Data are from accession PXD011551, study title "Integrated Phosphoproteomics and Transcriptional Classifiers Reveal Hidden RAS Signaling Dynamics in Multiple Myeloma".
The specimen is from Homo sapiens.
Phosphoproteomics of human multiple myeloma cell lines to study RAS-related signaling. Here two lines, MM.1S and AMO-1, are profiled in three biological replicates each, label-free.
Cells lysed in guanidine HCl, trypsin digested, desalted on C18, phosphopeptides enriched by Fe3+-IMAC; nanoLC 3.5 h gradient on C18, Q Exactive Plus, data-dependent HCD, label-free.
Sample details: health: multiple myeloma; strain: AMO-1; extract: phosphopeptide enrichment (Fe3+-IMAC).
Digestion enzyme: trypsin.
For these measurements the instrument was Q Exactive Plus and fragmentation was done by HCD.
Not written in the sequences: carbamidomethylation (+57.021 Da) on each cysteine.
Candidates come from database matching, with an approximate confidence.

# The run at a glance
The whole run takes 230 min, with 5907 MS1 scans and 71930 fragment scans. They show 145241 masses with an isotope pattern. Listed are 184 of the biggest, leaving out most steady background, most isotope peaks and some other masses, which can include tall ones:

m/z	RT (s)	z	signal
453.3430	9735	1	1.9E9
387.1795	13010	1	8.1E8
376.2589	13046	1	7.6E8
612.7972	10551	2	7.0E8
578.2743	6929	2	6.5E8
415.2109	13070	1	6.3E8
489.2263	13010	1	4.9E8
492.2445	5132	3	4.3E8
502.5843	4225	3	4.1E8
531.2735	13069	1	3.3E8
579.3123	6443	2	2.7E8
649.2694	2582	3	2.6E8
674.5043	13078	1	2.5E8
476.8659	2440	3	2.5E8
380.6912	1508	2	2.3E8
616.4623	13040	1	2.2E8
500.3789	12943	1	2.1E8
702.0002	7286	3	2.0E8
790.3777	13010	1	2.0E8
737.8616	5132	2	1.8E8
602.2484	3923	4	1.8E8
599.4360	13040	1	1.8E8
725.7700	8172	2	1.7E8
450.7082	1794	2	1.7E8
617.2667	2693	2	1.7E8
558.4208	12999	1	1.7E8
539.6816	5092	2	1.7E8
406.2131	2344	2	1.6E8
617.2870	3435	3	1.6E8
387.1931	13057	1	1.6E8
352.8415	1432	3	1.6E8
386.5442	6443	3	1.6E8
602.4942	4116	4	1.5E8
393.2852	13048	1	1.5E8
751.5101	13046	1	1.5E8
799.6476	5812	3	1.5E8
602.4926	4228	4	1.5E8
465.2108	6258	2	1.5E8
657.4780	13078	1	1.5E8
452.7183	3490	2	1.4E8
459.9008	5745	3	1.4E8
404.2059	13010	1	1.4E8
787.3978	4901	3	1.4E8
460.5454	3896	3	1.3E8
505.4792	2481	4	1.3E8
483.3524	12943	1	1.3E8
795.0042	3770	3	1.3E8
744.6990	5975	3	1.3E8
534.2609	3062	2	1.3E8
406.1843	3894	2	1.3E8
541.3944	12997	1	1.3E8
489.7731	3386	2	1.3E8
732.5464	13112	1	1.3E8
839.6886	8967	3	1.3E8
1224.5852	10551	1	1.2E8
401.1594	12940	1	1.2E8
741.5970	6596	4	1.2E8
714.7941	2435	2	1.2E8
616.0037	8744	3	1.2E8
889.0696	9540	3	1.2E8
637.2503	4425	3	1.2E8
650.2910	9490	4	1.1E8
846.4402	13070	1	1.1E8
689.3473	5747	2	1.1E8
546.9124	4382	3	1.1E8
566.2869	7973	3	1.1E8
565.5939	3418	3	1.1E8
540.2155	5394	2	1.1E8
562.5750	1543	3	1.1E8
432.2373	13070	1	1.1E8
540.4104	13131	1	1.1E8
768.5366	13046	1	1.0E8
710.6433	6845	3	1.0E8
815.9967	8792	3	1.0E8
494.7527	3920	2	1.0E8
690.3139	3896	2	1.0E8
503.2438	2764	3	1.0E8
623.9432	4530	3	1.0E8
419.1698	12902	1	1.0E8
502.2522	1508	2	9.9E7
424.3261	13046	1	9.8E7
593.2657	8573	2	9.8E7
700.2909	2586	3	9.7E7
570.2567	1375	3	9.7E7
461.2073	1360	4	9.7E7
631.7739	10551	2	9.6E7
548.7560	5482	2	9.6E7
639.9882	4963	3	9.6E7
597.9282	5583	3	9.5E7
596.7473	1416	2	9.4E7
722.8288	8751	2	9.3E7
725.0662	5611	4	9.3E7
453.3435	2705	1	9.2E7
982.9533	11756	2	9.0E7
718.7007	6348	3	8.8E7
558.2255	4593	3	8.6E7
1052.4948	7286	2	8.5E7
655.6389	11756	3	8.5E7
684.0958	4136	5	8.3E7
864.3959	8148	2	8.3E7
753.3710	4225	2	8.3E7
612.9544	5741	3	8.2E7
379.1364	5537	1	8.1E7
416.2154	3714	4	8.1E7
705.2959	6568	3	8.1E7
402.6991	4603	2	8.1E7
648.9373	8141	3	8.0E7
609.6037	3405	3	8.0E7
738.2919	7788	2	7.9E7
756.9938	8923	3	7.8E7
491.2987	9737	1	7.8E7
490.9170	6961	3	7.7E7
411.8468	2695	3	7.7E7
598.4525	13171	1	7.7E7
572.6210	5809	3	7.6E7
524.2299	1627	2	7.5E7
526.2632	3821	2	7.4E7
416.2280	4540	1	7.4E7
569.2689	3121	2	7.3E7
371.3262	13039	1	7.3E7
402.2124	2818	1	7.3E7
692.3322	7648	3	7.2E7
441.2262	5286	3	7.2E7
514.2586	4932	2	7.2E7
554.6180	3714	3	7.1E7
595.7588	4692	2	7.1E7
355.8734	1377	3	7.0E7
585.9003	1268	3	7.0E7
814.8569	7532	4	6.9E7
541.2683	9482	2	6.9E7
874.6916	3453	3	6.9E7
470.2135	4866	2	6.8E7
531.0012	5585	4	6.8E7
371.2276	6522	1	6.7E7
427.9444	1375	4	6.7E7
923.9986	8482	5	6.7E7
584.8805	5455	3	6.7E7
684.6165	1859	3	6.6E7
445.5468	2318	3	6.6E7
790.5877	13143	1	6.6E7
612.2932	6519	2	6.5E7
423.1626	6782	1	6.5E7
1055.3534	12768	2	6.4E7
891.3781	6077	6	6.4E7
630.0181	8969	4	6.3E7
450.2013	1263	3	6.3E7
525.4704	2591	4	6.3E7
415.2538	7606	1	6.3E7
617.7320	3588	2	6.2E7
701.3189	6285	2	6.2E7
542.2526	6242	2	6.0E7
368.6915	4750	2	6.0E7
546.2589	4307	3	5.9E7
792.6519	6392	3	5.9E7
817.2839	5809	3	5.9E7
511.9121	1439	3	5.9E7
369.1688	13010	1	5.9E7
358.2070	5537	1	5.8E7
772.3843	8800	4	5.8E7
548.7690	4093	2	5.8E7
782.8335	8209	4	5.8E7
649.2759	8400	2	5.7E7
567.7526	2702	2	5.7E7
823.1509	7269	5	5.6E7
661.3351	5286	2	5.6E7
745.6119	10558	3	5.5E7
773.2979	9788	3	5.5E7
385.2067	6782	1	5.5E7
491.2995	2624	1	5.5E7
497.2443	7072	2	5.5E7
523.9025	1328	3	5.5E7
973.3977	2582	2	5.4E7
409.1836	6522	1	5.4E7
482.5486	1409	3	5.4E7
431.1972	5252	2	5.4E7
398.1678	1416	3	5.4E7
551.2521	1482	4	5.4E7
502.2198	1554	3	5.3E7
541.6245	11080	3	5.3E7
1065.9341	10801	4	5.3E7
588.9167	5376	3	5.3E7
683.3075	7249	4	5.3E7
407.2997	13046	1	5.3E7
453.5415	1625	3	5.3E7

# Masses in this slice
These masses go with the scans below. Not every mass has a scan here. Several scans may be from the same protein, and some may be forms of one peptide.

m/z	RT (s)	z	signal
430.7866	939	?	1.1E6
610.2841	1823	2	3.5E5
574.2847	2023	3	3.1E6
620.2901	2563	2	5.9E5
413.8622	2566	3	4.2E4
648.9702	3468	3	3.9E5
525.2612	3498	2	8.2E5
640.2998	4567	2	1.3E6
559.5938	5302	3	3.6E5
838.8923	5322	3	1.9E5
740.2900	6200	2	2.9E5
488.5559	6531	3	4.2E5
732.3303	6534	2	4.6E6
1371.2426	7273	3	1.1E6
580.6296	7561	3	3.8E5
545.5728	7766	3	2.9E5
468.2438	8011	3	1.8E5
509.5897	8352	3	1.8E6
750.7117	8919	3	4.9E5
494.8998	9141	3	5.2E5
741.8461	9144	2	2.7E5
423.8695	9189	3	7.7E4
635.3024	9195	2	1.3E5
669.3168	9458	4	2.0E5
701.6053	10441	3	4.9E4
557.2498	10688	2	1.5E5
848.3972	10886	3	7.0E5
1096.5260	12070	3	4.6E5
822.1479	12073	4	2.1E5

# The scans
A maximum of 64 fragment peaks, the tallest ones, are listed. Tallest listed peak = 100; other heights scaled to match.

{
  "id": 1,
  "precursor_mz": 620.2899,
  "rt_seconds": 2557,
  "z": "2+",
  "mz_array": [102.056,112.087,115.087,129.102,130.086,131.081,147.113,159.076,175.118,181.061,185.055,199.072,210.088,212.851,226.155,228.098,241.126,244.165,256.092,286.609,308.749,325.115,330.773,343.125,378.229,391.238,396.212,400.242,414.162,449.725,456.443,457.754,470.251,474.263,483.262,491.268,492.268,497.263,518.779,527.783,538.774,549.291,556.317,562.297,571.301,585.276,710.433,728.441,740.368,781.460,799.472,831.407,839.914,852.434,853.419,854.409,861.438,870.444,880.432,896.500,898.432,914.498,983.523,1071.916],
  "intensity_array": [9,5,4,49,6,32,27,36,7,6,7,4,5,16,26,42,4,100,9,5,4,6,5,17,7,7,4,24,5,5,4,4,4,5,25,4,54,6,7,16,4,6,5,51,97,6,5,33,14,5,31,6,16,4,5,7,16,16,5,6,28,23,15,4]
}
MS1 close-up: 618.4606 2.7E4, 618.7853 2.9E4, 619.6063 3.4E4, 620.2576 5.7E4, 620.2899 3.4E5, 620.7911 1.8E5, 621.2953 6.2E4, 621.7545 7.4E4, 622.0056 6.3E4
Matches:
* SAS[Phospho]DAGIRGTPK, confident, 99%
From: SH3 and PX domain-containing protein 2A (SH3PXD2A, Q5TCZ1)
Peaks accounted for:
- 147.113: y1+
- 244.165: y2+
- 728.441: y7+
- 799.472: y8+
- 400.242: y8++
- 914.498: y9+
- 457.754: y9++
- 159.076: b2+
- 129.102: y1-H2O+
- 130.086: y1-NH3+
- 226.155: y2-H2O+
- 710.433: y7-H2O+
- 781.460: y8-H2O+
- 391.238: y8-H2O++
- 896.500: y9-H2O+
- 983.523: y10-H3PO4+
- 492.268: y10-H3PO4++
- 527.783: y11-H3PO4++
- 228.098: b3-H3PO4+
- 343.125: b4-H3PO4+
- 414.162: b5-H3PO4+
- 740.368: b8-H3PO4+
- 898.432: b10-H3PO4+
- 449.725: b10-H3PO4++
- 131.081: a2+
- 571.301: precursor-H3PO4++
- 112.087: immonium R-NH3

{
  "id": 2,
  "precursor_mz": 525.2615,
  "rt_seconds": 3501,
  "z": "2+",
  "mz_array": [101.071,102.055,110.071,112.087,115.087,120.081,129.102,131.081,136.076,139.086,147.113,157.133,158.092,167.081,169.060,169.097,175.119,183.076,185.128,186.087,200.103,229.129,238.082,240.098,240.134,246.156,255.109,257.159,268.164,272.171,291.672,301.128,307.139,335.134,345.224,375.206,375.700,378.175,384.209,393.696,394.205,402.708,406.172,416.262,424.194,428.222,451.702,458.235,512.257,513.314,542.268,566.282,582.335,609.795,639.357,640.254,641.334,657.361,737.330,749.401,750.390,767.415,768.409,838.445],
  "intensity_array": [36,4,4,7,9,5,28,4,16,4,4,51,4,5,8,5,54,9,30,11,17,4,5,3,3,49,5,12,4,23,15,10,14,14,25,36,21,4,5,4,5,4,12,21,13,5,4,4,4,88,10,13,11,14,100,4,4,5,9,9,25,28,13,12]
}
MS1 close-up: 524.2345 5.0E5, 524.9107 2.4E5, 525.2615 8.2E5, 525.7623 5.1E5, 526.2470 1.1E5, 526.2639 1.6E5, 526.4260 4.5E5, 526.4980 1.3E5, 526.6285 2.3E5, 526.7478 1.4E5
Matches:
* LAQGS[Phospho]PAVAR, confident, 99%
From: SH3 and PX domain-containing protein 2A (SH3PXD2A, Q5TCZ1)
Peaks accounted for:
- 175.119: y1+
- 246.156: y2+
- 345.224: y3+
- 416.262: y4+
- 513.314: y5+
- 257.159: y5++
- 737.330: y7+
- 185.128: b2+
- 158.092: y1-NH3+
- 229.129: y2-NH3+
- 582.335: y6-H3PO4+
- 291.672: y6-H3PO4++
- 639.357: y7-H3PO4+
- 767.415: y8-H3PO4+
- 384.209: y8-H3PO4++
- 424.194: y8-H2O++
- 838.445: y9-H3PO4+
- 157.133: a2+
- 169.097: PA internal
- 186.087: QG internal
- 200.103: AQ internal
- 268.164: PAV internal
- 101.071: immonium Q
- 112.087: immonium R-NH3

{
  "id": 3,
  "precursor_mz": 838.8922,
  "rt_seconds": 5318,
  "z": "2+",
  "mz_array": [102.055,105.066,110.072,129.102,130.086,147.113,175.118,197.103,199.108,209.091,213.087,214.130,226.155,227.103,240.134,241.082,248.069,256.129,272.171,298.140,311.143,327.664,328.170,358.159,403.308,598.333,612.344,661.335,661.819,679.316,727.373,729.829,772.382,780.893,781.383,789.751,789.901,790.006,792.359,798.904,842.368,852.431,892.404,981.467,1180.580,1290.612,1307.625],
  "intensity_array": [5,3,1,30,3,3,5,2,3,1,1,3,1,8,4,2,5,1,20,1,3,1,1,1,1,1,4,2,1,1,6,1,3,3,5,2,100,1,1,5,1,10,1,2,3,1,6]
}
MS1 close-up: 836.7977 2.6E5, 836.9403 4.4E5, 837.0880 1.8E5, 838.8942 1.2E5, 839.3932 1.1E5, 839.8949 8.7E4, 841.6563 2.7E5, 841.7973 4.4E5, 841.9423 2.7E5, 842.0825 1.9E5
Matches:
* GRNAPAAVDEGSIS[Phospho]PR, leaning, 75%
* GRNAPAAVDEGS[Phospho]ISPR, doubtful, 10%
The site of the modification is ambiguous.
From: DNA excision repair protein ERCC-5 (ERCC5, P28715)
Peaks accounted for (best match):
- 175.118: y1+
- 272.171: y2+
- 214.130: b2+
- 328.170: b3+
- 852.431: b9+
- 981.467: b10+
- 598.333: y6-H3PO4+
- 727.373: y7-H3PO4+
- 1180.580: y12-H3PO4+
- 197.103: b2-NH3+
- 311.143: b3-NH3+
- 1307.625: b14-H3PO4+
- 789.901: precursor-H3PO4++
- 240.134: APA internal
- 102.055: immonium E

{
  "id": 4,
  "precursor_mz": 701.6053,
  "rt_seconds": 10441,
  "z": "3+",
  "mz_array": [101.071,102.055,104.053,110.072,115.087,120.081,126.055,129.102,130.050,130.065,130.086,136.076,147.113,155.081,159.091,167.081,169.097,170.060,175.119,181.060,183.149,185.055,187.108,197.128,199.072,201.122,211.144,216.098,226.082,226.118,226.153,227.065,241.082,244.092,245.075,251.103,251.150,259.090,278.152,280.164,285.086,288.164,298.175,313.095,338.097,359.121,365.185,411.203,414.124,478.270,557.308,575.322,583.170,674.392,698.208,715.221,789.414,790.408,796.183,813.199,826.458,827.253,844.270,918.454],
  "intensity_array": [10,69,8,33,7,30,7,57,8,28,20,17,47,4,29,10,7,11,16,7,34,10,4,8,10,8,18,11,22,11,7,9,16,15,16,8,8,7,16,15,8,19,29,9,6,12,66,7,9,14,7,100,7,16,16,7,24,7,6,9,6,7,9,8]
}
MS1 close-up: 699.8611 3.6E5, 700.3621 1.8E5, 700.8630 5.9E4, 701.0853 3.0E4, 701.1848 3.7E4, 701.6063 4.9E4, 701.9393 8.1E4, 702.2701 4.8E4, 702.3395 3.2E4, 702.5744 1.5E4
Matches:
* WDS[Phospho]DNDEENEDVPISMK, confident, 99%
From: DmX-like protein 1 (DMXL1, Q9Y485)
Peaks accounted for:
- 147.113: y1+
- 278.152: y2+
- 365.185: y3+
- 478.270: y4+
- 575.322: y5+
- 288.164: y5++
- 674.392: y6+
- 789.414: y7+
- 918.454: y8+
- 813.199: b6+
- 129.102: y1-H2O+
- 130.086: y1-NH3+
- 557.308: y5-H2O+
- 715.221: b6-H3PO4+
- 796.183: b6-NH3+
- 844.270: b7-H3PO4+
- 280.164: PIS-H2O internal
- 298.175: PIS internal
- 359.121: NDE internal
- 102.055: immonium E
- 104.053: immonium M
- 159.091: immonium W

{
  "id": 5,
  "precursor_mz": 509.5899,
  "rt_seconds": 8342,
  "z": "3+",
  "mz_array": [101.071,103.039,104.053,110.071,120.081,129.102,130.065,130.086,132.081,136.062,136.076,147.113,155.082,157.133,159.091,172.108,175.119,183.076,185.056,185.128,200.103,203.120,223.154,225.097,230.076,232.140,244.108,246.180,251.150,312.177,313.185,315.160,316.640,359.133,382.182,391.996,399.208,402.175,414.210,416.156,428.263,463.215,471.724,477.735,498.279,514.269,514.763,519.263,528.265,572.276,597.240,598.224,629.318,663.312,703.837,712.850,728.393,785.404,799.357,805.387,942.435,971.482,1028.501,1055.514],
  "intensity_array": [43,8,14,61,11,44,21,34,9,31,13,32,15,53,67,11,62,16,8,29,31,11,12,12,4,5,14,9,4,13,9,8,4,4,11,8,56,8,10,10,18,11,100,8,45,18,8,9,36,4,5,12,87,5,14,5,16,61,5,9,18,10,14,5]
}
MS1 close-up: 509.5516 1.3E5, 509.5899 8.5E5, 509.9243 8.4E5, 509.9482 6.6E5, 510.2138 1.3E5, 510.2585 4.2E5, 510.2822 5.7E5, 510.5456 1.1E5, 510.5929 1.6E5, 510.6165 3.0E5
Matches: no confident match

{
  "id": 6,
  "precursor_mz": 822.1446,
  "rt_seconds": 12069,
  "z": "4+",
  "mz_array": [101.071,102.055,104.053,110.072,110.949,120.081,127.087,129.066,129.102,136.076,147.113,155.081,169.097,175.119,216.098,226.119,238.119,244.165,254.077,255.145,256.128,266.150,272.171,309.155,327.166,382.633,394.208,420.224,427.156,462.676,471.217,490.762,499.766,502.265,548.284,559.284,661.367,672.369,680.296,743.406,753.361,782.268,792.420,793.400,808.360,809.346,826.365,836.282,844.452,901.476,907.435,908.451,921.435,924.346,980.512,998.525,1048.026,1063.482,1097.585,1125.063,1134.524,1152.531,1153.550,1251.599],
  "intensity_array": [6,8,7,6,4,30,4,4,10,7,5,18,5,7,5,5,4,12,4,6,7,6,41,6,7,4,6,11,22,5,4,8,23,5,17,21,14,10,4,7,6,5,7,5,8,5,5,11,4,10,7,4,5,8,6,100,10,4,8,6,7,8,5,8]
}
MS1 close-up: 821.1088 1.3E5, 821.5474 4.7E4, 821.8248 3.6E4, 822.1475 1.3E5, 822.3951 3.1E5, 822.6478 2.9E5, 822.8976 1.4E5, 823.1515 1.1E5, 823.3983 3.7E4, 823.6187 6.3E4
Matches:
* QSS[Phospho]PSTNAALPGPPAQLMDSSAVPGTALGTEPR, leaning, 65%
* QSSPS[Phospho]TNAALPGPPAQLMDSSAVPGTALGTEPR, doubtful, 15%
* something unlisted, doubtful, 20%
The site of the modification is ambiguous.
From: Helicase ARIP4 (RAD54L2, Q9Y4B4), if the peptide is right
Peaks accounted for (best match):
- 175.119: y1+
- 272.171: y2+
- 502.265: y4+
- 559.284: y5+
- 672.369: y6+
- 743.406: y7+
- 844.452: y8+
- 901.476: y9+
- 998.525: y10+
- 499.766: y10++
- 1097.585: y11+
- 1048.026: y21++
- 1125.063: y23++
- 216.098: b2+
- 782.268: b7+
- 924.346: b9+
- 255.145: y2-NH3+
- 980.512: y10-H2O+
- 490.762: y10-H2O++
- 836.282: b8-NH3+
- 826.365: b9-H3PO4+
- 101.071: a1+
- 127.087: PG-CO internal
- 155.081: PG internal
- 169.097: PA internal
- 238.119: PGT-H2O internal
- 256.128: PGT internal
- 266.150: PPA internal
- 327.166: PGTA internal
- 394.208: PPAQ internal
- 420.224: PGPPA internal
- 471.217: PSTNA internal
- 548.284: PGPPAQ internal
- 102.055: immonium E
- 104.053: immonium M

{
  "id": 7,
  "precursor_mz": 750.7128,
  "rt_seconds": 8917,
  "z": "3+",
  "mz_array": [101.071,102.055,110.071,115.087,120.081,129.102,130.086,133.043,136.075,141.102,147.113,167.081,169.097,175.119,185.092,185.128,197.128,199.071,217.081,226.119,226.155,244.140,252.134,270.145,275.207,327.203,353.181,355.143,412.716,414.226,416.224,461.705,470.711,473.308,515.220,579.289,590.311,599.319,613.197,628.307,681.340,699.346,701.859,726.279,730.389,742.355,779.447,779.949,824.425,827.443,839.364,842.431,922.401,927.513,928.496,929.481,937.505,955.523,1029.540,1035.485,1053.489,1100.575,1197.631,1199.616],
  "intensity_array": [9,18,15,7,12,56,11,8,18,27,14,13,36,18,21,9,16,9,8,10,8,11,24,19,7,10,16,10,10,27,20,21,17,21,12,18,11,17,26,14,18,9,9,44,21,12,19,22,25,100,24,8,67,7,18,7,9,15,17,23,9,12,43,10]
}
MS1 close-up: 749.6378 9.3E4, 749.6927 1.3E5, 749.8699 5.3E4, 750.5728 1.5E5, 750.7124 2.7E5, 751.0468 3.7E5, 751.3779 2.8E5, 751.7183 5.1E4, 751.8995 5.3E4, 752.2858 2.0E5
Matches:
* RSS[Phospho]SDLITLPATTPPCPTKK, tentative, 50%
* RSSS[Phospho]DLITLPATTPPCPTKK, tentative, 40%
* RS[Phospho]SSDLITLPATTPPCPTKK, doubtful, 5%
The site of the modification is ambiguous.
From: SH3 and PX domain-containing protein 2A (SH3PXD2A, Q5TCZ1)
Peaks accounted for (best match):
- 147.113: y1+
- 275.207: y2+
- 473.308: y4+
- 730.389: y6+
- 827.443: y7+
- 414.226: y7++
- 928.496: y8+
- 1029.540: y9+
- 1100.575: y10+
- 1197.631: y11+
- 599.319: y11++
- 244.140: b2+
- 613.197: b5+
- 726.279: b6+
- 839.364: b7+
- 470.711: b8++
- 1053.489: b9+
- 129.102: y1-H2O+
- 130.086: y1-NH3+
- 590.311: y11-H2O++
- 515.220: b5-H3PO4+
- 628.307: b6-H3PO4+
- 842.431: b8-H3PO4+
- 922.401: b8-H2O+
- 461.705: b8-H2O++
- 955.523: b9-H3PO4+
- 1035.485: b9-H2O+
- 141.102: PA-CO internal
- 169.097: PA internal
- 252.134: PAT-H2O internal
- 270.145: PAT internal
- 327.203: PTK internal
- 355.143: PPC internal
- 681.340: PPCPTK internal
- 133.043: immonium C(cam)

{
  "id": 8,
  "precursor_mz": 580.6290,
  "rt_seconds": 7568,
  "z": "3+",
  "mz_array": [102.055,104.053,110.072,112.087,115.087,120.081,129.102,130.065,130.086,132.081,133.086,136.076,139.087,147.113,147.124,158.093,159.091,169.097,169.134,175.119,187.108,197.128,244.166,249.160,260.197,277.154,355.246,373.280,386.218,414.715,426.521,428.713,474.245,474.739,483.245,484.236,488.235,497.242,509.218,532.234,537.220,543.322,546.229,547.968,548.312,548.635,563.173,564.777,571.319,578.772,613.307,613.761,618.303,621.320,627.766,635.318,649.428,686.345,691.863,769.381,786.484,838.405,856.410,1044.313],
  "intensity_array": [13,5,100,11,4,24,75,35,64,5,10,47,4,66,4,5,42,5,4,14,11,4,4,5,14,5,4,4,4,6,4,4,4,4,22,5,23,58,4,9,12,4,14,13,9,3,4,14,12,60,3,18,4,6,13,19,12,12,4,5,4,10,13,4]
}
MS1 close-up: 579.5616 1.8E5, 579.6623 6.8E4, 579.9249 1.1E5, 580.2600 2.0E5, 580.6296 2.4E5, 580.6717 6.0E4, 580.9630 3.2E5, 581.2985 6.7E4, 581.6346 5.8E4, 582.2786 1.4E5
Matches:
* RVVSEDT[Phospho]SHYILIK, tentative, 55%
* RVVSEDTS[Phospho]HYILIK, tentative, 45%
The site of the modification is ambiguous.
From: DNA excision repair protein ERCC-5 (ERCC5, P28715)
Peaks accounted for (best match):
- 147.113: y1+
- 260.197: y2+
- 373.280: y3+
- 649.428: y5+
- 786.484: y6+
- 355.246: b3+
- 571.319: b5+
- 686.345: b6+
- 546.229: b9++
- 627.766: b10++
- 129.102: y1-H2O+
- 130.086: y1-NH3+
- 769.381: b7-H3PO4+
- 856.410: b8-H3PO4+
- 428.713: b8-H3PO4++
- 497.242: b9-H3PO4++
- 537.220: b9-H2O++
- 578.772: b10-H3PO4++
- 635.318: b11-H3PO4++
- 691.863: b12-H3PO4++
- 543.322: a5+
- 547.968: precursor-H3PO4+++
- 169.097: VS-H2O internal
- 187.108: VS internal
- 249.160: YI-CO internal
- 277.154: YI internal
- 102.055: immonium E
- 110.072: immonium H
- 112.087: immonium R-NH3
- 136.076: immonium Y

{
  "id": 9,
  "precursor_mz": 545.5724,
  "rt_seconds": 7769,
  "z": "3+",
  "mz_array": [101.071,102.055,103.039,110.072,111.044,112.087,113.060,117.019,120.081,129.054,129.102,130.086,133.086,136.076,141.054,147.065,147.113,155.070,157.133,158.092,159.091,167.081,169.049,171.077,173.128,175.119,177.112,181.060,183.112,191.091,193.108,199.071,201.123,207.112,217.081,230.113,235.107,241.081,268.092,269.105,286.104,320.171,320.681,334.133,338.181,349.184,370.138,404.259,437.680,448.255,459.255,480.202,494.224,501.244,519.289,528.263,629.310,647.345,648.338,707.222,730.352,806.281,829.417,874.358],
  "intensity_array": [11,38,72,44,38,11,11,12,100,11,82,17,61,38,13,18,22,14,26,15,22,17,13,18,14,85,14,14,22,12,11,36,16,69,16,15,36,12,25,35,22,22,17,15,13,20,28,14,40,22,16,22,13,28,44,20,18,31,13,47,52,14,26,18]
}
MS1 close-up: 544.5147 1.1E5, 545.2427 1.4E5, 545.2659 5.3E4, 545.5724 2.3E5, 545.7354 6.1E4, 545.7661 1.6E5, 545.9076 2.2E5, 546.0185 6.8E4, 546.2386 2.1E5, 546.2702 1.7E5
Matches:
* HMT[Phospho]QEVVTQYYR, confident, 99%
From: Serine/threonine-protein kinase NLK (NLK, Q9UBE8)
Peaks accounted for:
- 175.119: y1+
- 338.181: y2+
- 501.244: y3+
- 629.310: y4+
- 730.352: y5+
- 829.417: y6+
- 269.105: b2+
- 707.222: b5+
- 806.281: b6+
- 158.092: y1-NH3+
- 320.171: y2-H2O+
- 480.202: b4-H3PO4+
- 101.071: immonium Q
- 102.055: immonium E
- 110.072: immonium H
- 112.087: immonium R-NH3
- 136.076: immonium Y

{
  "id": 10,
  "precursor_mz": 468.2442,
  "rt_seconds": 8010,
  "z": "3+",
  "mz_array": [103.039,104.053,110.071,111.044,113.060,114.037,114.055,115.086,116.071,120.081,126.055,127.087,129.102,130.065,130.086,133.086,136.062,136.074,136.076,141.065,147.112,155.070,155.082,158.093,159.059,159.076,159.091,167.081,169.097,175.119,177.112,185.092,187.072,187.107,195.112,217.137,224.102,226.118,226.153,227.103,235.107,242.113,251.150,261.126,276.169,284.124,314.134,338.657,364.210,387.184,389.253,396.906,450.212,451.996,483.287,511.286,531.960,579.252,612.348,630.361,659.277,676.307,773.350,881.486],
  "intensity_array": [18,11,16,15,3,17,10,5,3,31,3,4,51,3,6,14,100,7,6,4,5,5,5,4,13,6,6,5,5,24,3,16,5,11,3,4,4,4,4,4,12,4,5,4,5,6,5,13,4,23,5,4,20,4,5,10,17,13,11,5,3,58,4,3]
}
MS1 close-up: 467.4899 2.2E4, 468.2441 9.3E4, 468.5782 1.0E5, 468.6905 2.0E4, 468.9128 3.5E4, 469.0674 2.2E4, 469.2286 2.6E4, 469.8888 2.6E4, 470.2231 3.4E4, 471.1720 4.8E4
Matches:
* FKIPGSPPESMGR, confident, 99%
From: Rab GDP dissociation inhibitor beta (GDI2, P50395)
Peaks accounted for:
- 175.119: y1+
- 450.212: y4+
- 579.252: y5+
- 676.307: y6+
- 338.657: y6++
- 387.184: y7++
- 276.169: b2+
- 389.253: b3+
- 630.361: b6+
- 364.210: b7++
- 158.093: y1-NH3+
- 659.277: y6-NH3+
- 612.348: b6-H2O+
- 224.102: PGS-H2O internal
- 242.113: PGS internal
- 314.134: PES internal
- 104.053: immonium M
- 120.081: immonium F

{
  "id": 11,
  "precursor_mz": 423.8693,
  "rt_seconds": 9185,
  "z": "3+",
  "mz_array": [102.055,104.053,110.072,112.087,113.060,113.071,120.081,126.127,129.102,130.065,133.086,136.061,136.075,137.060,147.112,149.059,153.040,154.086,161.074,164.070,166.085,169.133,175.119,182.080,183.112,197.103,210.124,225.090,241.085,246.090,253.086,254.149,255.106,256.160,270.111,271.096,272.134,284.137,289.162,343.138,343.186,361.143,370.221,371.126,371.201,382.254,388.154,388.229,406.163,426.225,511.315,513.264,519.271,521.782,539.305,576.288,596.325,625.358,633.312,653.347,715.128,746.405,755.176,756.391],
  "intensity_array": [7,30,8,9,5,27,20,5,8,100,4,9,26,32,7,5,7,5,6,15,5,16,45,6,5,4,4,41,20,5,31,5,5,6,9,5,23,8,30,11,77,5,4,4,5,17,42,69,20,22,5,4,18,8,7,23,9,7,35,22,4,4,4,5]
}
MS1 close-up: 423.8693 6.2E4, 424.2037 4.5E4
Matches:
* RWT[Phospho]LGGMVNR, confident, 99%
From: SH3 and PX domain-containing protein 2A (SH3PXD2A, Q5TCZ1)
Peaks accounted for:
- 175.119: y1+
- 289.162: y2+
- 388.229: y3+
- 519.271: y4+
- 576.288: y5+
- 633.312: y6+
- 746.405: y7+
- 343.186: b2+
- 272.134: y2-NH3+
- 370.221: y3-H2O+
- 371.201: y3-NH3+
- 426.225: b3-H3PO4+
- 539.305: b4-H3PO4+
- 596.325: b5-H3PO4+
- 653.347: b6-H3PO4+
- 246.090: GGM internal
- 104.053: immonium M
- 112.087: immonium R-NH3

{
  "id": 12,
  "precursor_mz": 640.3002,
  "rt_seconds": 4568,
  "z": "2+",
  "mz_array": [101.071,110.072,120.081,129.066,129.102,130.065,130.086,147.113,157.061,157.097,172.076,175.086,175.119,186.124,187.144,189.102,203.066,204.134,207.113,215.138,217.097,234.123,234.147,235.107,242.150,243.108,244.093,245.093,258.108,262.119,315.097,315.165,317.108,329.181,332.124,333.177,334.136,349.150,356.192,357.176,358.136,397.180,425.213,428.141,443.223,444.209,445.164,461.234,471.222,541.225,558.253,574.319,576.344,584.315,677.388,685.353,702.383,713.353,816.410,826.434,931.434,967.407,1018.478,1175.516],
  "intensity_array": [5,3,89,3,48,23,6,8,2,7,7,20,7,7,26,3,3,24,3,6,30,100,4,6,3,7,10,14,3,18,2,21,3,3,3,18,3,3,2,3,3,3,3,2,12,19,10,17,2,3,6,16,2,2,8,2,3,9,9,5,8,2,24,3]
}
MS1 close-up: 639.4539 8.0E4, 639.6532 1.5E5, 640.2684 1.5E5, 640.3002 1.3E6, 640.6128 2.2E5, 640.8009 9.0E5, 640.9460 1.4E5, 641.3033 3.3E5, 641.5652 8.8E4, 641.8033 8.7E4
Matches:
* NFSDNQLQEGK, confident, 99%
From: Transgelin-2 (TAGLN2, P37802)
Peaks accounted for:
- 147.113: y1+
- 204.134: y2+
- 333.177: y3+
- 461.234: y4+
- 574.319: y5+
- 702.383: y6+
- 1018.478: y9+
- 262.119: b2+
- 349.150: b3+
- 129.102: y1-H2O+
- 130.086: y1-NH3+
- 186.124: y2-H2O+
- 315.165: y3-H2O+
- 443.223: y4-H2O+
- 444.209: y4-NH3+
- 685.353: y6-NH3+
- 245.093: b2-NH3+
- 332.124: b3-NH3+
- 234.123: a2+
- 203.066: SD internal
- 207.113: FS-CO internal
- 217.097: FS-H2O internal
- 235.107: FS internal
- 242.150: QL internal
- 243.108: NQ internal
- 258.108: QE internal
- 317.108: SDN internal
- 356.192: NQL internal
- 358.136: DNQ internal
- 445.164: SDNQ internal
- 471.222: DNQL internal
- 101.071: immonium Q
- 120.081: immonium F

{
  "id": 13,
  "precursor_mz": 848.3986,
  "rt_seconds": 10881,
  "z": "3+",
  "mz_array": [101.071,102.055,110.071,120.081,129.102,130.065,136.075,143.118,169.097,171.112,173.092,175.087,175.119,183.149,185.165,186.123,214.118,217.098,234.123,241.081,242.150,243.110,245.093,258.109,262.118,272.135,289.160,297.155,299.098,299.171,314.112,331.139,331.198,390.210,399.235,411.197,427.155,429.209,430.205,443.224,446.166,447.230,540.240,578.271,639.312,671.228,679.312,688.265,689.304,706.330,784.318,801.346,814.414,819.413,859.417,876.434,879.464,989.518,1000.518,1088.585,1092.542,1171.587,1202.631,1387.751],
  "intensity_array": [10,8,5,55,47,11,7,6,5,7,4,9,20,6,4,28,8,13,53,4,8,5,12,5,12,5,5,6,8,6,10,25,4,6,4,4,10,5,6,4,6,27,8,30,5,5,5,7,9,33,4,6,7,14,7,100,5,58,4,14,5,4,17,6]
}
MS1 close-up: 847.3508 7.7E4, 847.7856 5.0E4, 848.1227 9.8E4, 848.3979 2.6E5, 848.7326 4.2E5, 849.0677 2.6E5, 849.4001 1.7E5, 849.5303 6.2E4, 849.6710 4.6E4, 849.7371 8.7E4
Matches:
* NFS[Phospho]DNQLQEGKNVIGLQMGTNR, confident, 99%
From: Transgelin-2 (TAGLN2, P37802)
Peaks accounted for:
- 175.119: y1+
- 289.160: y2+
- 390.210: y3+
- 447.230: y4+
- 578.271: y5+
- 706.330: y6+
- 819.413: y7+
- 876.434: y8+
- 989.518: y9+
- 1088.585: y10+
- 1202.631: y11+
- 1387.751: y13+
- 879.464: y16++
- 1000.518: y18++
- 262.118: b2+
- 272.135: y2-NH3+
- 430.205: y4-NH3+
- 689.304: y6-NH3+
- 814.414: y15-NH3++
- 1092.542: y20-H3PO4++
- 245.093: b2-NH3+
- 331.139: b3-H3PO4+
- 446.166: b4-H3PO4+
- 688.265: b6-H3PO4+
- 801.346: b7-H3PO4+
- 679.312: b12-H3PO4++
- 234.123: a2+
- 143.118: IG-CO internal
- 171.112: IG internal
- 186.123: GK internal
- 214.118: NV internal
- 242.150: QL internal
- 243.110: NQ internal
- 258.109: QE internal
- 299.171: GLQ internal
- 399.235: GKNV internal
- 429.209: EGKN internal
- 443.224: QEGK internal
- 101.071: immonium Q
- 102.055: immonium E
- 120.081: immonium F

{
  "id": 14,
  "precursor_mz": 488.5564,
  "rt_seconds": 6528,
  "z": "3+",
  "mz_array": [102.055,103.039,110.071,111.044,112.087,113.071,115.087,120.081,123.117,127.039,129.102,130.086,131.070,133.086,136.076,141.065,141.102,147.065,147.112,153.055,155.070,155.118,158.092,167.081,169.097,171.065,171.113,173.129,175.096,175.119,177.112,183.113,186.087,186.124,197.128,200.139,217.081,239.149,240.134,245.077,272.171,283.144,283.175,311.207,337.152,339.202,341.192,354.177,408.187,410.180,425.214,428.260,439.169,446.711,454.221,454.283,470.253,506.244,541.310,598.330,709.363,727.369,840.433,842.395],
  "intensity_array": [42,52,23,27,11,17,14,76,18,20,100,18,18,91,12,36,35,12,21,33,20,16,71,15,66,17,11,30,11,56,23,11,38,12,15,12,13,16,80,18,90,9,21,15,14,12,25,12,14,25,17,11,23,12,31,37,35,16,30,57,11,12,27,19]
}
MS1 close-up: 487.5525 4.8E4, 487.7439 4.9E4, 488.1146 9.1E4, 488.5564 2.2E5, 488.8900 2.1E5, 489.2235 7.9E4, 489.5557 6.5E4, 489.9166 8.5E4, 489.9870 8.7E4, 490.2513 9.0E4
Matches:
* NAPAAVDEGSIS[Phospho]PR, confident, 99%
From: DNA excision repair protein ERCC-5 (ERCC5, P28715)
Peaks accounted for:
- 175.119: y1+
- 272.171: y2+
- 439.169: y3+
- 186.087: b2+
- 354.177: b4+
- 425.214: b5+
- 341.192: y3-H3PO4+
- 541.310: y5-H3PO4+
- 598.330: y6-H3PO4+
- 727.369: y7-H3PO4+
- 842.395: y8-H3PO4+
- 337.152: b4-NH3+
- 408.187: b5-NH3+
- 158.092: a2+
- 240.134: APA internal
- 339.202: PAAV internal
- 102.055: immonium E
- 112.087: immonium R-NH3

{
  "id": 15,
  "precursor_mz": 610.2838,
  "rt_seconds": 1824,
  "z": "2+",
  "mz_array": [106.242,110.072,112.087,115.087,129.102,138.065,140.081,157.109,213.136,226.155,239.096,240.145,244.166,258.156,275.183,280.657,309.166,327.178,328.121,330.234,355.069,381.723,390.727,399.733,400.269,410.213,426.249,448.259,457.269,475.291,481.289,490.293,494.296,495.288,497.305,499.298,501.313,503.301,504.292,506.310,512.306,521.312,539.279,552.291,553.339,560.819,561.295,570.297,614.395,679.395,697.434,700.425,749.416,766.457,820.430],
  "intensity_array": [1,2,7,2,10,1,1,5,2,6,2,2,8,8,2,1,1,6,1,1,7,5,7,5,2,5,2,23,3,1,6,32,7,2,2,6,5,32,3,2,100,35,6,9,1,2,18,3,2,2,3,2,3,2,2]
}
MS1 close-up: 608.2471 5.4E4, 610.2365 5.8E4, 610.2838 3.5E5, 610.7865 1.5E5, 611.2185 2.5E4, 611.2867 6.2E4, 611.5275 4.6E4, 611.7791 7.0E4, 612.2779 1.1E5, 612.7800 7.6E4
Matches:
* RTS[Phospho]T[Phospho]LTRPK, leaning, 80%
* RT[Phospho]ST[Phospho]LTRPK, doubtful, 5%
The site of the modification is ambiguous.
From: SH3 and PX domain-containing protein 2A (SH3PXD2A, Q5TCZ1)
Peaks accounted for (best match):
- 244.166: y2+
- 400.269: y3+
- 501.313: y4+
- 614.395: y5+
- 258.156: b2+
- 129.102: y1-H2O+
- 226.155: y2-H2O+
- 697.434: y6-H3PO4+
- 240.145: b2-H2O+
- 327.178: b3-H3PO4+
- 561.295: precursor-H3PO4++
- 112.087: immonium R-NH3

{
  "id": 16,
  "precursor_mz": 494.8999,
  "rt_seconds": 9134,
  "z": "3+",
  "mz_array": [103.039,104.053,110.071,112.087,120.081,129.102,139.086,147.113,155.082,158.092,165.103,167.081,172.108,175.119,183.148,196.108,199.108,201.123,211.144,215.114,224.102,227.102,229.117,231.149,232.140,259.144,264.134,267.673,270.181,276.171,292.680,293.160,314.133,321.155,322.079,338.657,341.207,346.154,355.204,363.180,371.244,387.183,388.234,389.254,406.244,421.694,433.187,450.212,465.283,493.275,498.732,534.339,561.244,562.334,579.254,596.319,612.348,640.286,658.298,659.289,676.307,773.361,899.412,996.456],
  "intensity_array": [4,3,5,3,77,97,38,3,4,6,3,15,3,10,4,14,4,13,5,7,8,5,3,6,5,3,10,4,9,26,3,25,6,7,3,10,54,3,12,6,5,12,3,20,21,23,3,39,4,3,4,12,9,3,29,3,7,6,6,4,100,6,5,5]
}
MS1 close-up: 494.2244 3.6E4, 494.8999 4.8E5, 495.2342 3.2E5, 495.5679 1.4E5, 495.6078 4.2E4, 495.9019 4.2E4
Compared with scan 10, this peptide measures about 79.97 Da heavier. The peaks in common include that scan's b2+, b3+, y1+, y4+, y5+, y6+, y6++ and y7++.
Matches:
* FKIPGS[Phospho]PPESMGR, confident, 98%
From: Rab GDP dissociation inhibitor beta (GDI2, P50395)
Peaks accounted for:
- 175.119: y1+
- 232.140: y2+
- 363.180: y3+
- 450.212: y4+
- 579.254: y5+
- 676.307: y6+
- 338.657: y6++
- 773.361: y7+
- 387.183: y7++
- 276.171: b2+
- 389.254: b3+
- 158.092: y1-NH3+
- 215.114: y2-NH3+
- 346.154: y3-NH3+
- 433.187: y4-NH3+
- 561.244: y5-H2O+
- 658.298: y6-H2O+
- 421.694: y8-H3PO4++
- 996.456: y10-H3PO4+
- 498.732: y10-H3PO4++
- 259.144: b2-NH3+
- 371.244: b3-H2O+
- 612.348: b6-H3PO4+
- 355.204: b7-H3PO4++
- 155.082: PG internal
- 183.148: IP-CO internal
- 199.108: PE-CO internal
- 211.144: IP internal
- 227.102: PE internal
- 314.133: PES internal
- 322.079: PGS[Phospho] internal
- 104.053: immonium M
- 112.087: immonium R-NH3
- 120.081: immonium F

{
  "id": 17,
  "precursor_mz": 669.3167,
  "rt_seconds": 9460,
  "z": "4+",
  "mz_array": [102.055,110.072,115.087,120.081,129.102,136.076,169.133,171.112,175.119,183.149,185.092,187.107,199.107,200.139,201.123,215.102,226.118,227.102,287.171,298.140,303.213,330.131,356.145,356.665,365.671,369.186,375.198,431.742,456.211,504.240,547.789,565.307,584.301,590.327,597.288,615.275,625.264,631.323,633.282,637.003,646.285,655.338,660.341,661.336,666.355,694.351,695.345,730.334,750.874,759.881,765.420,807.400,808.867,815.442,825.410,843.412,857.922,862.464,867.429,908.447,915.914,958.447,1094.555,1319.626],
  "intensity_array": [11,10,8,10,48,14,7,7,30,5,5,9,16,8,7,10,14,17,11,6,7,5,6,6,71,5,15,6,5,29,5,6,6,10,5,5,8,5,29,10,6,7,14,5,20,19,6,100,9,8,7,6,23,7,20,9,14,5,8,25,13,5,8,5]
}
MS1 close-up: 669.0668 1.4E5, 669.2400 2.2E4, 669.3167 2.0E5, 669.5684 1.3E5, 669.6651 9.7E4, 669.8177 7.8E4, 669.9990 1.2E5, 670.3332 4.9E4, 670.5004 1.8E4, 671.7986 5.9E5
Matches:
* KASPEAAS[Phospho]TPRDPIDVDLPEEAER picked at isotope +1, tentative, 50%
* KASPEAAST[Phospho]PRDPIDVDLPEEAER picked at isotope +1, tentative, 50%
The site of the modification is ambiguous.
From: Protein PML (PML, P29590)
Peaks accounted for (best match):
- 175.119: y1+
- 375.198: y3+
- 504.240: y4+
- 633.282: y5+
- 730.334: y6+
- 365.671: y6++
- 843.412: y7+
- 958.447: y8+
- 200.139: b2+
- 287.171: b3+
- 584.301: b6+
- 655.338: b7+
- 646.285: b12++
- 808.867: b15++
- 915.914: b17++
- 615.275: y5-H2O+
- 356.665: y6-H2O++
- 825.410: b9-H3PO4+
- 759.881: b15-H3PO4++
- 171.112: TP-CO internal
- 185.092: SP internal
- 187.107: DV-CO internal
- 199.107: TP internal
- 215.102: DV internal
- 227.102: PE internal
- 298.140: PEA internal
- 330.131: DVD internal
- 356.145: PEE internal
- 369.186: PRD internal
- 694.351: PRDPID internal
- 102.055: immonium E

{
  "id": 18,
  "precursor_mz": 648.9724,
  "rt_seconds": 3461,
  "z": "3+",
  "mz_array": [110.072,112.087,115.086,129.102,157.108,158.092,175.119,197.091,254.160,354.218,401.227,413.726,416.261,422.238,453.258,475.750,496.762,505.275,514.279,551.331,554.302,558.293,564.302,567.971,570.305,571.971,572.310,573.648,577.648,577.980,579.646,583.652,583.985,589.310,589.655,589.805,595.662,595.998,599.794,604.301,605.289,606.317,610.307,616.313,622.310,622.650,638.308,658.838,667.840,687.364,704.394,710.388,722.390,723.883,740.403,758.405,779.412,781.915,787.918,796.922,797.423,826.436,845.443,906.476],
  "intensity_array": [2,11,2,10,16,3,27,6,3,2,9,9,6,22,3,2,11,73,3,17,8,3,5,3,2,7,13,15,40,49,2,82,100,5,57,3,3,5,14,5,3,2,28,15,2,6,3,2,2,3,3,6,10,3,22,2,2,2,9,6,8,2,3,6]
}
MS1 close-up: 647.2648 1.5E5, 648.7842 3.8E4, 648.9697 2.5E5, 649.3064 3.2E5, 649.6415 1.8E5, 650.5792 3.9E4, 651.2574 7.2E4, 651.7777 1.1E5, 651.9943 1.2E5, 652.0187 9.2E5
Matches:
* RPAQPHRPS[Phospho]PASS[Phospho]LQR, leaning, 70%
* RPAQPHRPS[Phospho]PAS[Phospho]SLQR, doubtful, 25%
The site of the modification is ambiguous.
From: SH3 and PX domain-containing protein 2A (SH3PXD2A, Q5TCZ1)
Peaks accounted for (best match):
- 175.119: y1+
- 416.261: y3+
- 254.160: b2+
- 453.258: b4+
- 687.364: b6+
- 422.238: b7++
- 638.308: b11++
- 157.108: y1-H2O+
- 158.092: y1-NH3+
- 572.310: y5-H3PO4+
- 740.403: y7-H3PO4+
- 826.436: b7-NH3+
- 413.726: b7-NH3++
- 505.275: b9-H3PO4++
- 616.313: precursor-H3PO4+++
- 110.072: immonium H
- 112.087: immonium R-NH3

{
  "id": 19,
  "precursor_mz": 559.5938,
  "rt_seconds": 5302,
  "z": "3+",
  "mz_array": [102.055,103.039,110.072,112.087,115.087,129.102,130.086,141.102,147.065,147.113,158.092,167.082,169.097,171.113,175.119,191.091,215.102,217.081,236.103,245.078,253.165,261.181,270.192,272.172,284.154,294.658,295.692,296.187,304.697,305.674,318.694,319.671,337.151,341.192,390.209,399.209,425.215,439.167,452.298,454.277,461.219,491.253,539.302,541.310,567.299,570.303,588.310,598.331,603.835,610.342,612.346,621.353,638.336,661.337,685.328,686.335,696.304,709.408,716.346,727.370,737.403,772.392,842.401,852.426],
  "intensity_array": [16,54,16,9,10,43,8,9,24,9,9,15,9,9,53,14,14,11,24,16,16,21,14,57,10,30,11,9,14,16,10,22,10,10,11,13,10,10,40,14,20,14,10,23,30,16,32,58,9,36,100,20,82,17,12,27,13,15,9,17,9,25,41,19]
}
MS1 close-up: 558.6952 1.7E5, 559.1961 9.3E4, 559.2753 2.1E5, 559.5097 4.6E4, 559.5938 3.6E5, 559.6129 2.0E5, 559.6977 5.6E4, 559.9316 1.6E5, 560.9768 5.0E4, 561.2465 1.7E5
Against scan 14, the neutral mass is about 213.11 Da heavier. Shared peaks include scan 14's y1+, y2+ and y3+. Moved by the same mass: scan 14's b2+ to 399.209 (b4+ here), b4+ to 567.299 (b6+ here), b5+ to 638.336 (b7+ here).
Matches:
* GRNAPAAVDEGSIS[Phospho]PR, fairly confident, 90%
From: DNA excision repair protein ERCC-5 (ERCC5, P28715)
Peaks accounted for:
- 175.119: y1+
- 272.172: y2+
- 439.167: y3+
- 696.304: y6+
- 399.209: b4+
- 567.299: b6+
- 284.154: b6++
- 638.336: b7+
- 319.671: b7++
- 737.403: b8+
- 852.426: b9+
- 158.092: y1-NH3+
- 341.192: y3-H3PO4+
- 454.277: y4-H3PO4+
- 541.310: y5-H3PO4+
- 598.331: y6-H3PO4+
- 727.370: y7-H3PO4+
- 842.401: y8-H3PO4+
- 539.302: a6+
- 610.342: a7+
- 709.408: a8+
- 102.055: immonium E
- 112.087: immonium R-NH3

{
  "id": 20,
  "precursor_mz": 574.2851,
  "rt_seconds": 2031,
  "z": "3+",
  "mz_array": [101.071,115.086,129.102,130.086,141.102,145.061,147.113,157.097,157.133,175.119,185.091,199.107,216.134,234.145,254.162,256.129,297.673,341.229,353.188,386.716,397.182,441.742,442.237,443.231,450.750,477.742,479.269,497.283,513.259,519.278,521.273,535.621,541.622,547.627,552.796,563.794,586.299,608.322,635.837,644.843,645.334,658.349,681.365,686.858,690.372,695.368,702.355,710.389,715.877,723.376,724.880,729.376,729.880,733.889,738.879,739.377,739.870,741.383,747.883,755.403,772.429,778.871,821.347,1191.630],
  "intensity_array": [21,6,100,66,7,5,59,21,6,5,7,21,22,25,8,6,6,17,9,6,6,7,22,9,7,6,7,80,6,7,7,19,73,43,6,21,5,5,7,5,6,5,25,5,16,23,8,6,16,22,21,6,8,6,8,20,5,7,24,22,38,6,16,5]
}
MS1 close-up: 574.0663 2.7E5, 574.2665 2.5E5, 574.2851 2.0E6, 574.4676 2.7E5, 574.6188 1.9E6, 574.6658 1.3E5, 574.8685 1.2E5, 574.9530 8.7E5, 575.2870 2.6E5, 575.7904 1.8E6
Matches:
* LARSS[Phospho]PEQPRPSTSK, leaning, 80%
* LARS[Phospho]SPEQPRPSTSK, doubtful, 15%
The site of the modification is ambiguous.
From: Protein PML (PML, P29590)
Peaks accounted for (best match):
- 147.113: y1+
- 234.145: y2+
- 519.278: y5+
- 772.429: y7+
- 386.716: y7++
- 450.750: y8++
- 563.794: y10++
- 341.229: b3+
- 821.347: b7+
- 129.102: y1-H2O+
- 130.086: y1-NH3+
- 216.134: y2-H2O+
- 658.349: y6-NH3+
- 755.403: y7-NH3+
- 441.742: y8-H2O++
- 442.237: y8-NH3++
- 497.283: b5-H3PO4+
- 297.673: b6-H3PO4++
- 723.376: b7-H3PO4+
- 552.796: b10-H3PO4++
- 644.843: b12-H3PO4++
- 695.368: b13-H3PO4++
- 738.879: b14-H3PO4++
- 778.871: b14-H2O++
- 157.133: a2+
- 541.622: precursor-H3PO4+++
- 157.097: PS-CO internal
- 185.091: PS internal
- 254.162: PR internal
- 479.269: QPRP internal
- 101.071: immonium Q

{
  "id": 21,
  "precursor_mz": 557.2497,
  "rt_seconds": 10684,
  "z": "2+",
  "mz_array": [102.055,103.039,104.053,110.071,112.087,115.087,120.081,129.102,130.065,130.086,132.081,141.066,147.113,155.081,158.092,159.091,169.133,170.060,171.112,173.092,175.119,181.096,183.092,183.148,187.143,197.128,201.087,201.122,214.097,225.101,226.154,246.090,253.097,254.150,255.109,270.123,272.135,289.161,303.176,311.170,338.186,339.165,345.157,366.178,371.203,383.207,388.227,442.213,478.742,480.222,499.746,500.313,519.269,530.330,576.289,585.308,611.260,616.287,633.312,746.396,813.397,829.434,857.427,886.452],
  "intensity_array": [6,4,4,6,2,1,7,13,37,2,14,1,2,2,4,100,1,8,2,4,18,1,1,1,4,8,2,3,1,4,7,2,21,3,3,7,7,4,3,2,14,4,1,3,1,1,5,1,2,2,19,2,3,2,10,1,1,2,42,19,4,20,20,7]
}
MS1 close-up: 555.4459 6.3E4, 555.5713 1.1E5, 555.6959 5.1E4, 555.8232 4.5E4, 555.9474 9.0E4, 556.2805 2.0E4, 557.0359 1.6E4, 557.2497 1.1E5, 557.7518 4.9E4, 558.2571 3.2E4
Against scan 11, this peptide measures about 156.10 Da lighter. Recurring here: that scan's y1+, y2+, y3+, y4+, y5+, y6+ and y7+.
Matches:
* WT[Phospho]LGGMVNR, confident, 99%
From: SH3 and PX domain-containing protein 2A (SH3PXD2A, Q5TCZ1)
Peaks accounted for:
- 175.119: y1+
- 289.161: y2+
- 388.227: y3+
- 519.269: y4+
- 576.289: y5+
- 633.312: y6+
- 746.396: y7+
- 158.092: y1-NH3+
- 272.135: y2-NH3+
- 371.203: y3-NH3+
- 616.287: y6-NH3+
- 829.434: y8-H3PO4+
- 270.123: b2-H3PO4+
- 383.207: b3-H3PO4+
- 171.112: LG internal
- 246.090: GGM internal
- 345.157: MVN internal
- 104.053: immonium M
- 112.087: immonium R-NH3
- 159.091: immonium W

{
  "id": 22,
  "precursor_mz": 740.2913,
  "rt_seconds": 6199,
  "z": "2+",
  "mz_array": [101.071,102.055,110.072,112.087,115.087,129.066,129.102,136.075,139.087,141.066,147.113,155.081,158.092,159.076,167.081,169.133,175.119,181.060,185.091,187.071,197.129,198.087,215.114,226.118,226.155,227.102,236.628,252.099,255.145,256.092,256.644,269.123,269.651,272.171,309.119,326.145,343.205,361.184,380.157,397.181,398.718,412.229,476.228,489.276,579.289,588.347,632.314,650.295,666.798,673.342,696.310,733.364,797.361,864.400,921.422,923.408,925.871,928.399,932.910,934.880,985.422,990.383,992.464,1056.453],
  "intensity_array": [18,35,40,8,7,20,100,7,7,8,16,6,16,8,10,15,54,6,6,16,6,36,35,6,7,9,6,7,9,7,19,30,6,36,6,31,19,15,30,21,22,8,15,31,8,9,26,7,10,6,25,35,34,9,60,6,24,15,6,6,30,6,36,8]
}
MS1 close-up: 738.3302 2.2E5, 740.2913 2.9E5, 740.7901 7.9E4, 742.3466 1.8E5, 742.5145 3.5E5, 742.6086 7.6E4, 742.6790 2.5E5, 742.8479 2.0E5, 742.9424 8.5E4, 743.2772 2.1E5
Matches:
* GAS[Phospho]QAGMTGYGM[Oxidation]PR, confident, 99%
From: Transgelin-2 (TAGLN2, P37802) (or a close relative)
Peaks accounted for:
- 175.119: y1+
- 272.171: y2+
- 476.228: y4+
- 696.310: y6+
- 797.361: y7+
- 928.399: y8+
- 985.422: y9+
- 1056.453: y10+
- 129.066: b2+
- 158.092: y1-NH3+
- 255.145: y2-NH3+
- 412.229: y4-CH4SO+
- 632.314: y6-CH4SO+
- 733.364: y7-CH4SO+
- 864.400: y8-CH4SO+
- 921.422: y9-CH4SO+
- 992.464: y10-CH4SO+
- 198.087: b3-H3PO4+
- 326.145: b4-H3PO4+
- 397.181: b5-H3PO4+
- 101.071: a2+
- 112.087: immonium R-NH3
- 136.075: immonium Y

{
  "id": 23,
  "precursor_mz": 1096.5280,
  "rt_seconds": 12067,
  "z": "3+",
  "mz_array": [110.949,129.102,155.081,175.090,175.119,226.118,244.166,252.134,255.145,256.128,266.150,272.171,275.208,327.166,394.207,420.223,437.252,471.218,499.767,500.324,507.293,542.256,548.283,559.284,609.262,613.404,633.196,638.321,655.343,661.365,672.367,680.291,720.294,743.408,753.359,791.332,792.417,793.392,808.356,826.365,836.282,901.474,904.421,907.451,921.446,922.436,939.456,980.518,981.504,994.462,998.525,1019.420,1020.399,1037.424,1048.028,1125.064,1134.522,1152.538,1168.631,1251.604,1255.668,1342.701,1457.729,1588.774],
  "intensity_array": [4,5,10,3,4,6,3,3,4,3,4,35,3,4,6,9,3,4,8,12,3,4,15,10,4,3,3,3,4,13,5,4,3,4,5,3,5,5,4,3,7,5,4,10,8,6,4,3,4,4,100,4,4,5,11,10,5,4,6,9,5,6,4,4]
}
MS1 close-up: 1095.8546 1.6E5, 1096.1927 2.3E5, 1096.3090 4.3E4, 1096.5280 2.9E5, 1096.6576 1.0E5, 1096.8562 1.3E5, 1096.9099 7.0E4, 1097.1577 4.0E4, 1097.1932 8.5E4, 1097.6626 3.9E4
Matches:
* QSS[Phospho]PSTNAALPGPPAQLMDSSAVPGTALGTEPR picked at isotope +2, tentative, 55%
* QS[Phospho]SPSTNAALPGPPAQLMDSSAVPGTALGTEPR picked at isotope +2, doubtful, 15%
* QSSPS[Phospho]TNAALPGPPAQLMDSSAVPGTALGTEPR picked at isotope +2, doubtful, 10%
* QSSPST[Phospho]NAALPGPPAQLMDSSAVPGTALGTEPR picked at isotope +2, doubtful, 5%
The site of the modification is ambiguous.
From: Helicase ARIP4 (RAD54L2, Q9Y4B4)
Peaks accounted for (best match):
- 175.119: y1+
- 272.171: y2+
- 559.284: y5+
- 672.367: y6+
- 743.408: y7+
- 901.474: y9+
- 998.525: y10+
- 499.767: y10++
- 1168.631: y12+
- 1255.668: y13+
- 1342.701: y14+
- 1457.729: y15+
- 1588.774: y16+
- 1048.028: y21++
- 1125.064: y23++
- 1037.424: b10+
- 255.145: y2-NH3+
- 542.256: y5-NH3+
- 655.343: y6-NH3+
- 980.518: y10-H2O+
- 981.504: y10-NH3+
- 836.282: b8-NH3+
- 826.365: b9-H3PO4+
- 939.456: b10-H3PO4+
- 1019.420: b10-H2O+
- 1020.399: b10-NH3+
- 155.081: PG internal
- 252.134: PGP internal
- 256.128: PGT internal
- 266.150: PPA internal
- 327.166: PGTA internal
- 394.207: PPAQ internal
- 420.223: PGPPA internal
- 471.218: PSTNA internal
- 507.293: PPAQL internal
- 548.283: PGPPAQ internal

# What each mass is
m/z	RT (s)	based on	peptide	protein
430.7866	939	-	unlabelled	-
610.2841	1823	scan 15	RTS[Phospho]T[Phospho]LTRPK (site uncertain)	SH3PXD2A
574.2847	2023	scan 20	LARSS[Phospho]PEQPRPSTSK (site uncertain)	PML
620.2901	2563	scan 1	SAS[Phospho]DAGIRGTPK	SH3PXD2A
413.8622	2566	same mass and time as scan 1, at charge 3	SAS[Phospho]DAGIRGTPK	SH3PXD2A
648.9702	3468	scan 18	RPAQPHRPS[Phospho]PASS[Phospho]LQR (site uncertain)	SH3PXD2A
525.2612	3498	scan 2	LAQGS[Phospho]PAVAR	SH3PXD2A
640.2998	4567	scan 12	NFSDNQLQEGK	TAGLN2
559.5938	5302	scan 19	GRNAPAAVDEGSIS[Phospho]PR	ERCC5
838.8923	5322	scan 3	GRNAPAAVDEGSIS[Phospho]PR (site uncertain)	ERCC5
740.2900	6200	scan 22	GAS[Phospho]QAGMTGYGM[Oxidation]PR	TAGLN2 (or a close relative)
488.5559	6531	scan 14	NAPAAVDEGSIS[Phospho]PR	ERCC5
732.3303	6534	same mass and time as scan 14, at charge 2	NAPAAVDEGSIS[Phospho]PR	ERCC5
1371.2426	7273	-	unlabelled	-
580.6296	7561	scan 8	RVVSEDT[Phospho]SHYILIK (site uncertain)	ERCC5
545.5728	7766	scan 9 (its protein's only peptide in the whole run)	HMT[Phospho]QEVVTQYYR	NLK (rests on one peptide)
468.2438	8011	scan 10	FKIPGSPPESMGR	GDI2
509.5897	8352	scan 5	unlabelled	-
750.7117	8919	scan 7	RSS[Phospho]SDLITLPATTPPCPTKK (site uncertain)	SH3PXD2A
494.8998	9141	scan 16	FKIPGS[Phospho]PPESMGR	GDI2
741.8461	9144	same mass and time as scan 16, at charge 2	FKIPGS[Phospho]PPESMGR	GDI2
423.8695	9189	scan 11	RWT[Phospho]LGGMVNR	SH3PXD2A
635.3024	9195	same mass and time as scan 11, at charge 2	RWT[Phospho]LGGMVNR	SH3PXD2A
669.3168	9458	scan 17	KASPEAAS[Phospho]TPRDPIDVDLPEEAER picked at isotope +1 (site uncertain)	PML
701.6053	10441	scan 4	WDS[Phospho]DNDEENEDVPISMK	DMXL1
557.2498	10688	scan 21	WT[Phospho]LGGMVNR	SH3PXD2A
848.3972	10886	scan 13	NFS[Phospho]DNQLQEGKNVIGLQMGTNR	TAGLN2
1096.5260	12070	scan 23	QSS[Phospho]PSTNAALPGPPAQLMDSSAVPGTALGTEPR picked at isotope +2 (site uncertain)	RAD54L2
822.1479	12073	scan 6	QSS[Phospho]PSTNAALPGPPAQLMDSSAVPGTALGTEPR (uncertain)	RAD54L2, if the peptide is right

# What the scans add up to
- Scans 1, 2, 7, 11, 15, 18 and 21: 7 peptides of SH3 and PX domain-containing protein 2A (SH3PXD2A, Q5TCZ1). These scans cover residues 254-263, 402-411, 513-521, 585-600, 722-733 and 817-836 of its 1133 residues.
- Scans 3, 8, 14 and 19: 3 peptides of DNA excision repair protein ERCC-5 (ERCC5, P28715). These scans cover residues 280-293 and 371-386 of its 1186 residues.
- Scans 12, 13 and 22: 3 peptides of Transgelin-2 (TAGLN2, P37802). These scans cover residues 161-196 of its 199 residues. 1 of the peptides could also come from a close relative.
- Scans 17 and 20: 2 peptides of Protein PML (PML, P29590). These scans cover residues 401-424 and 501-515 of its 882 residues.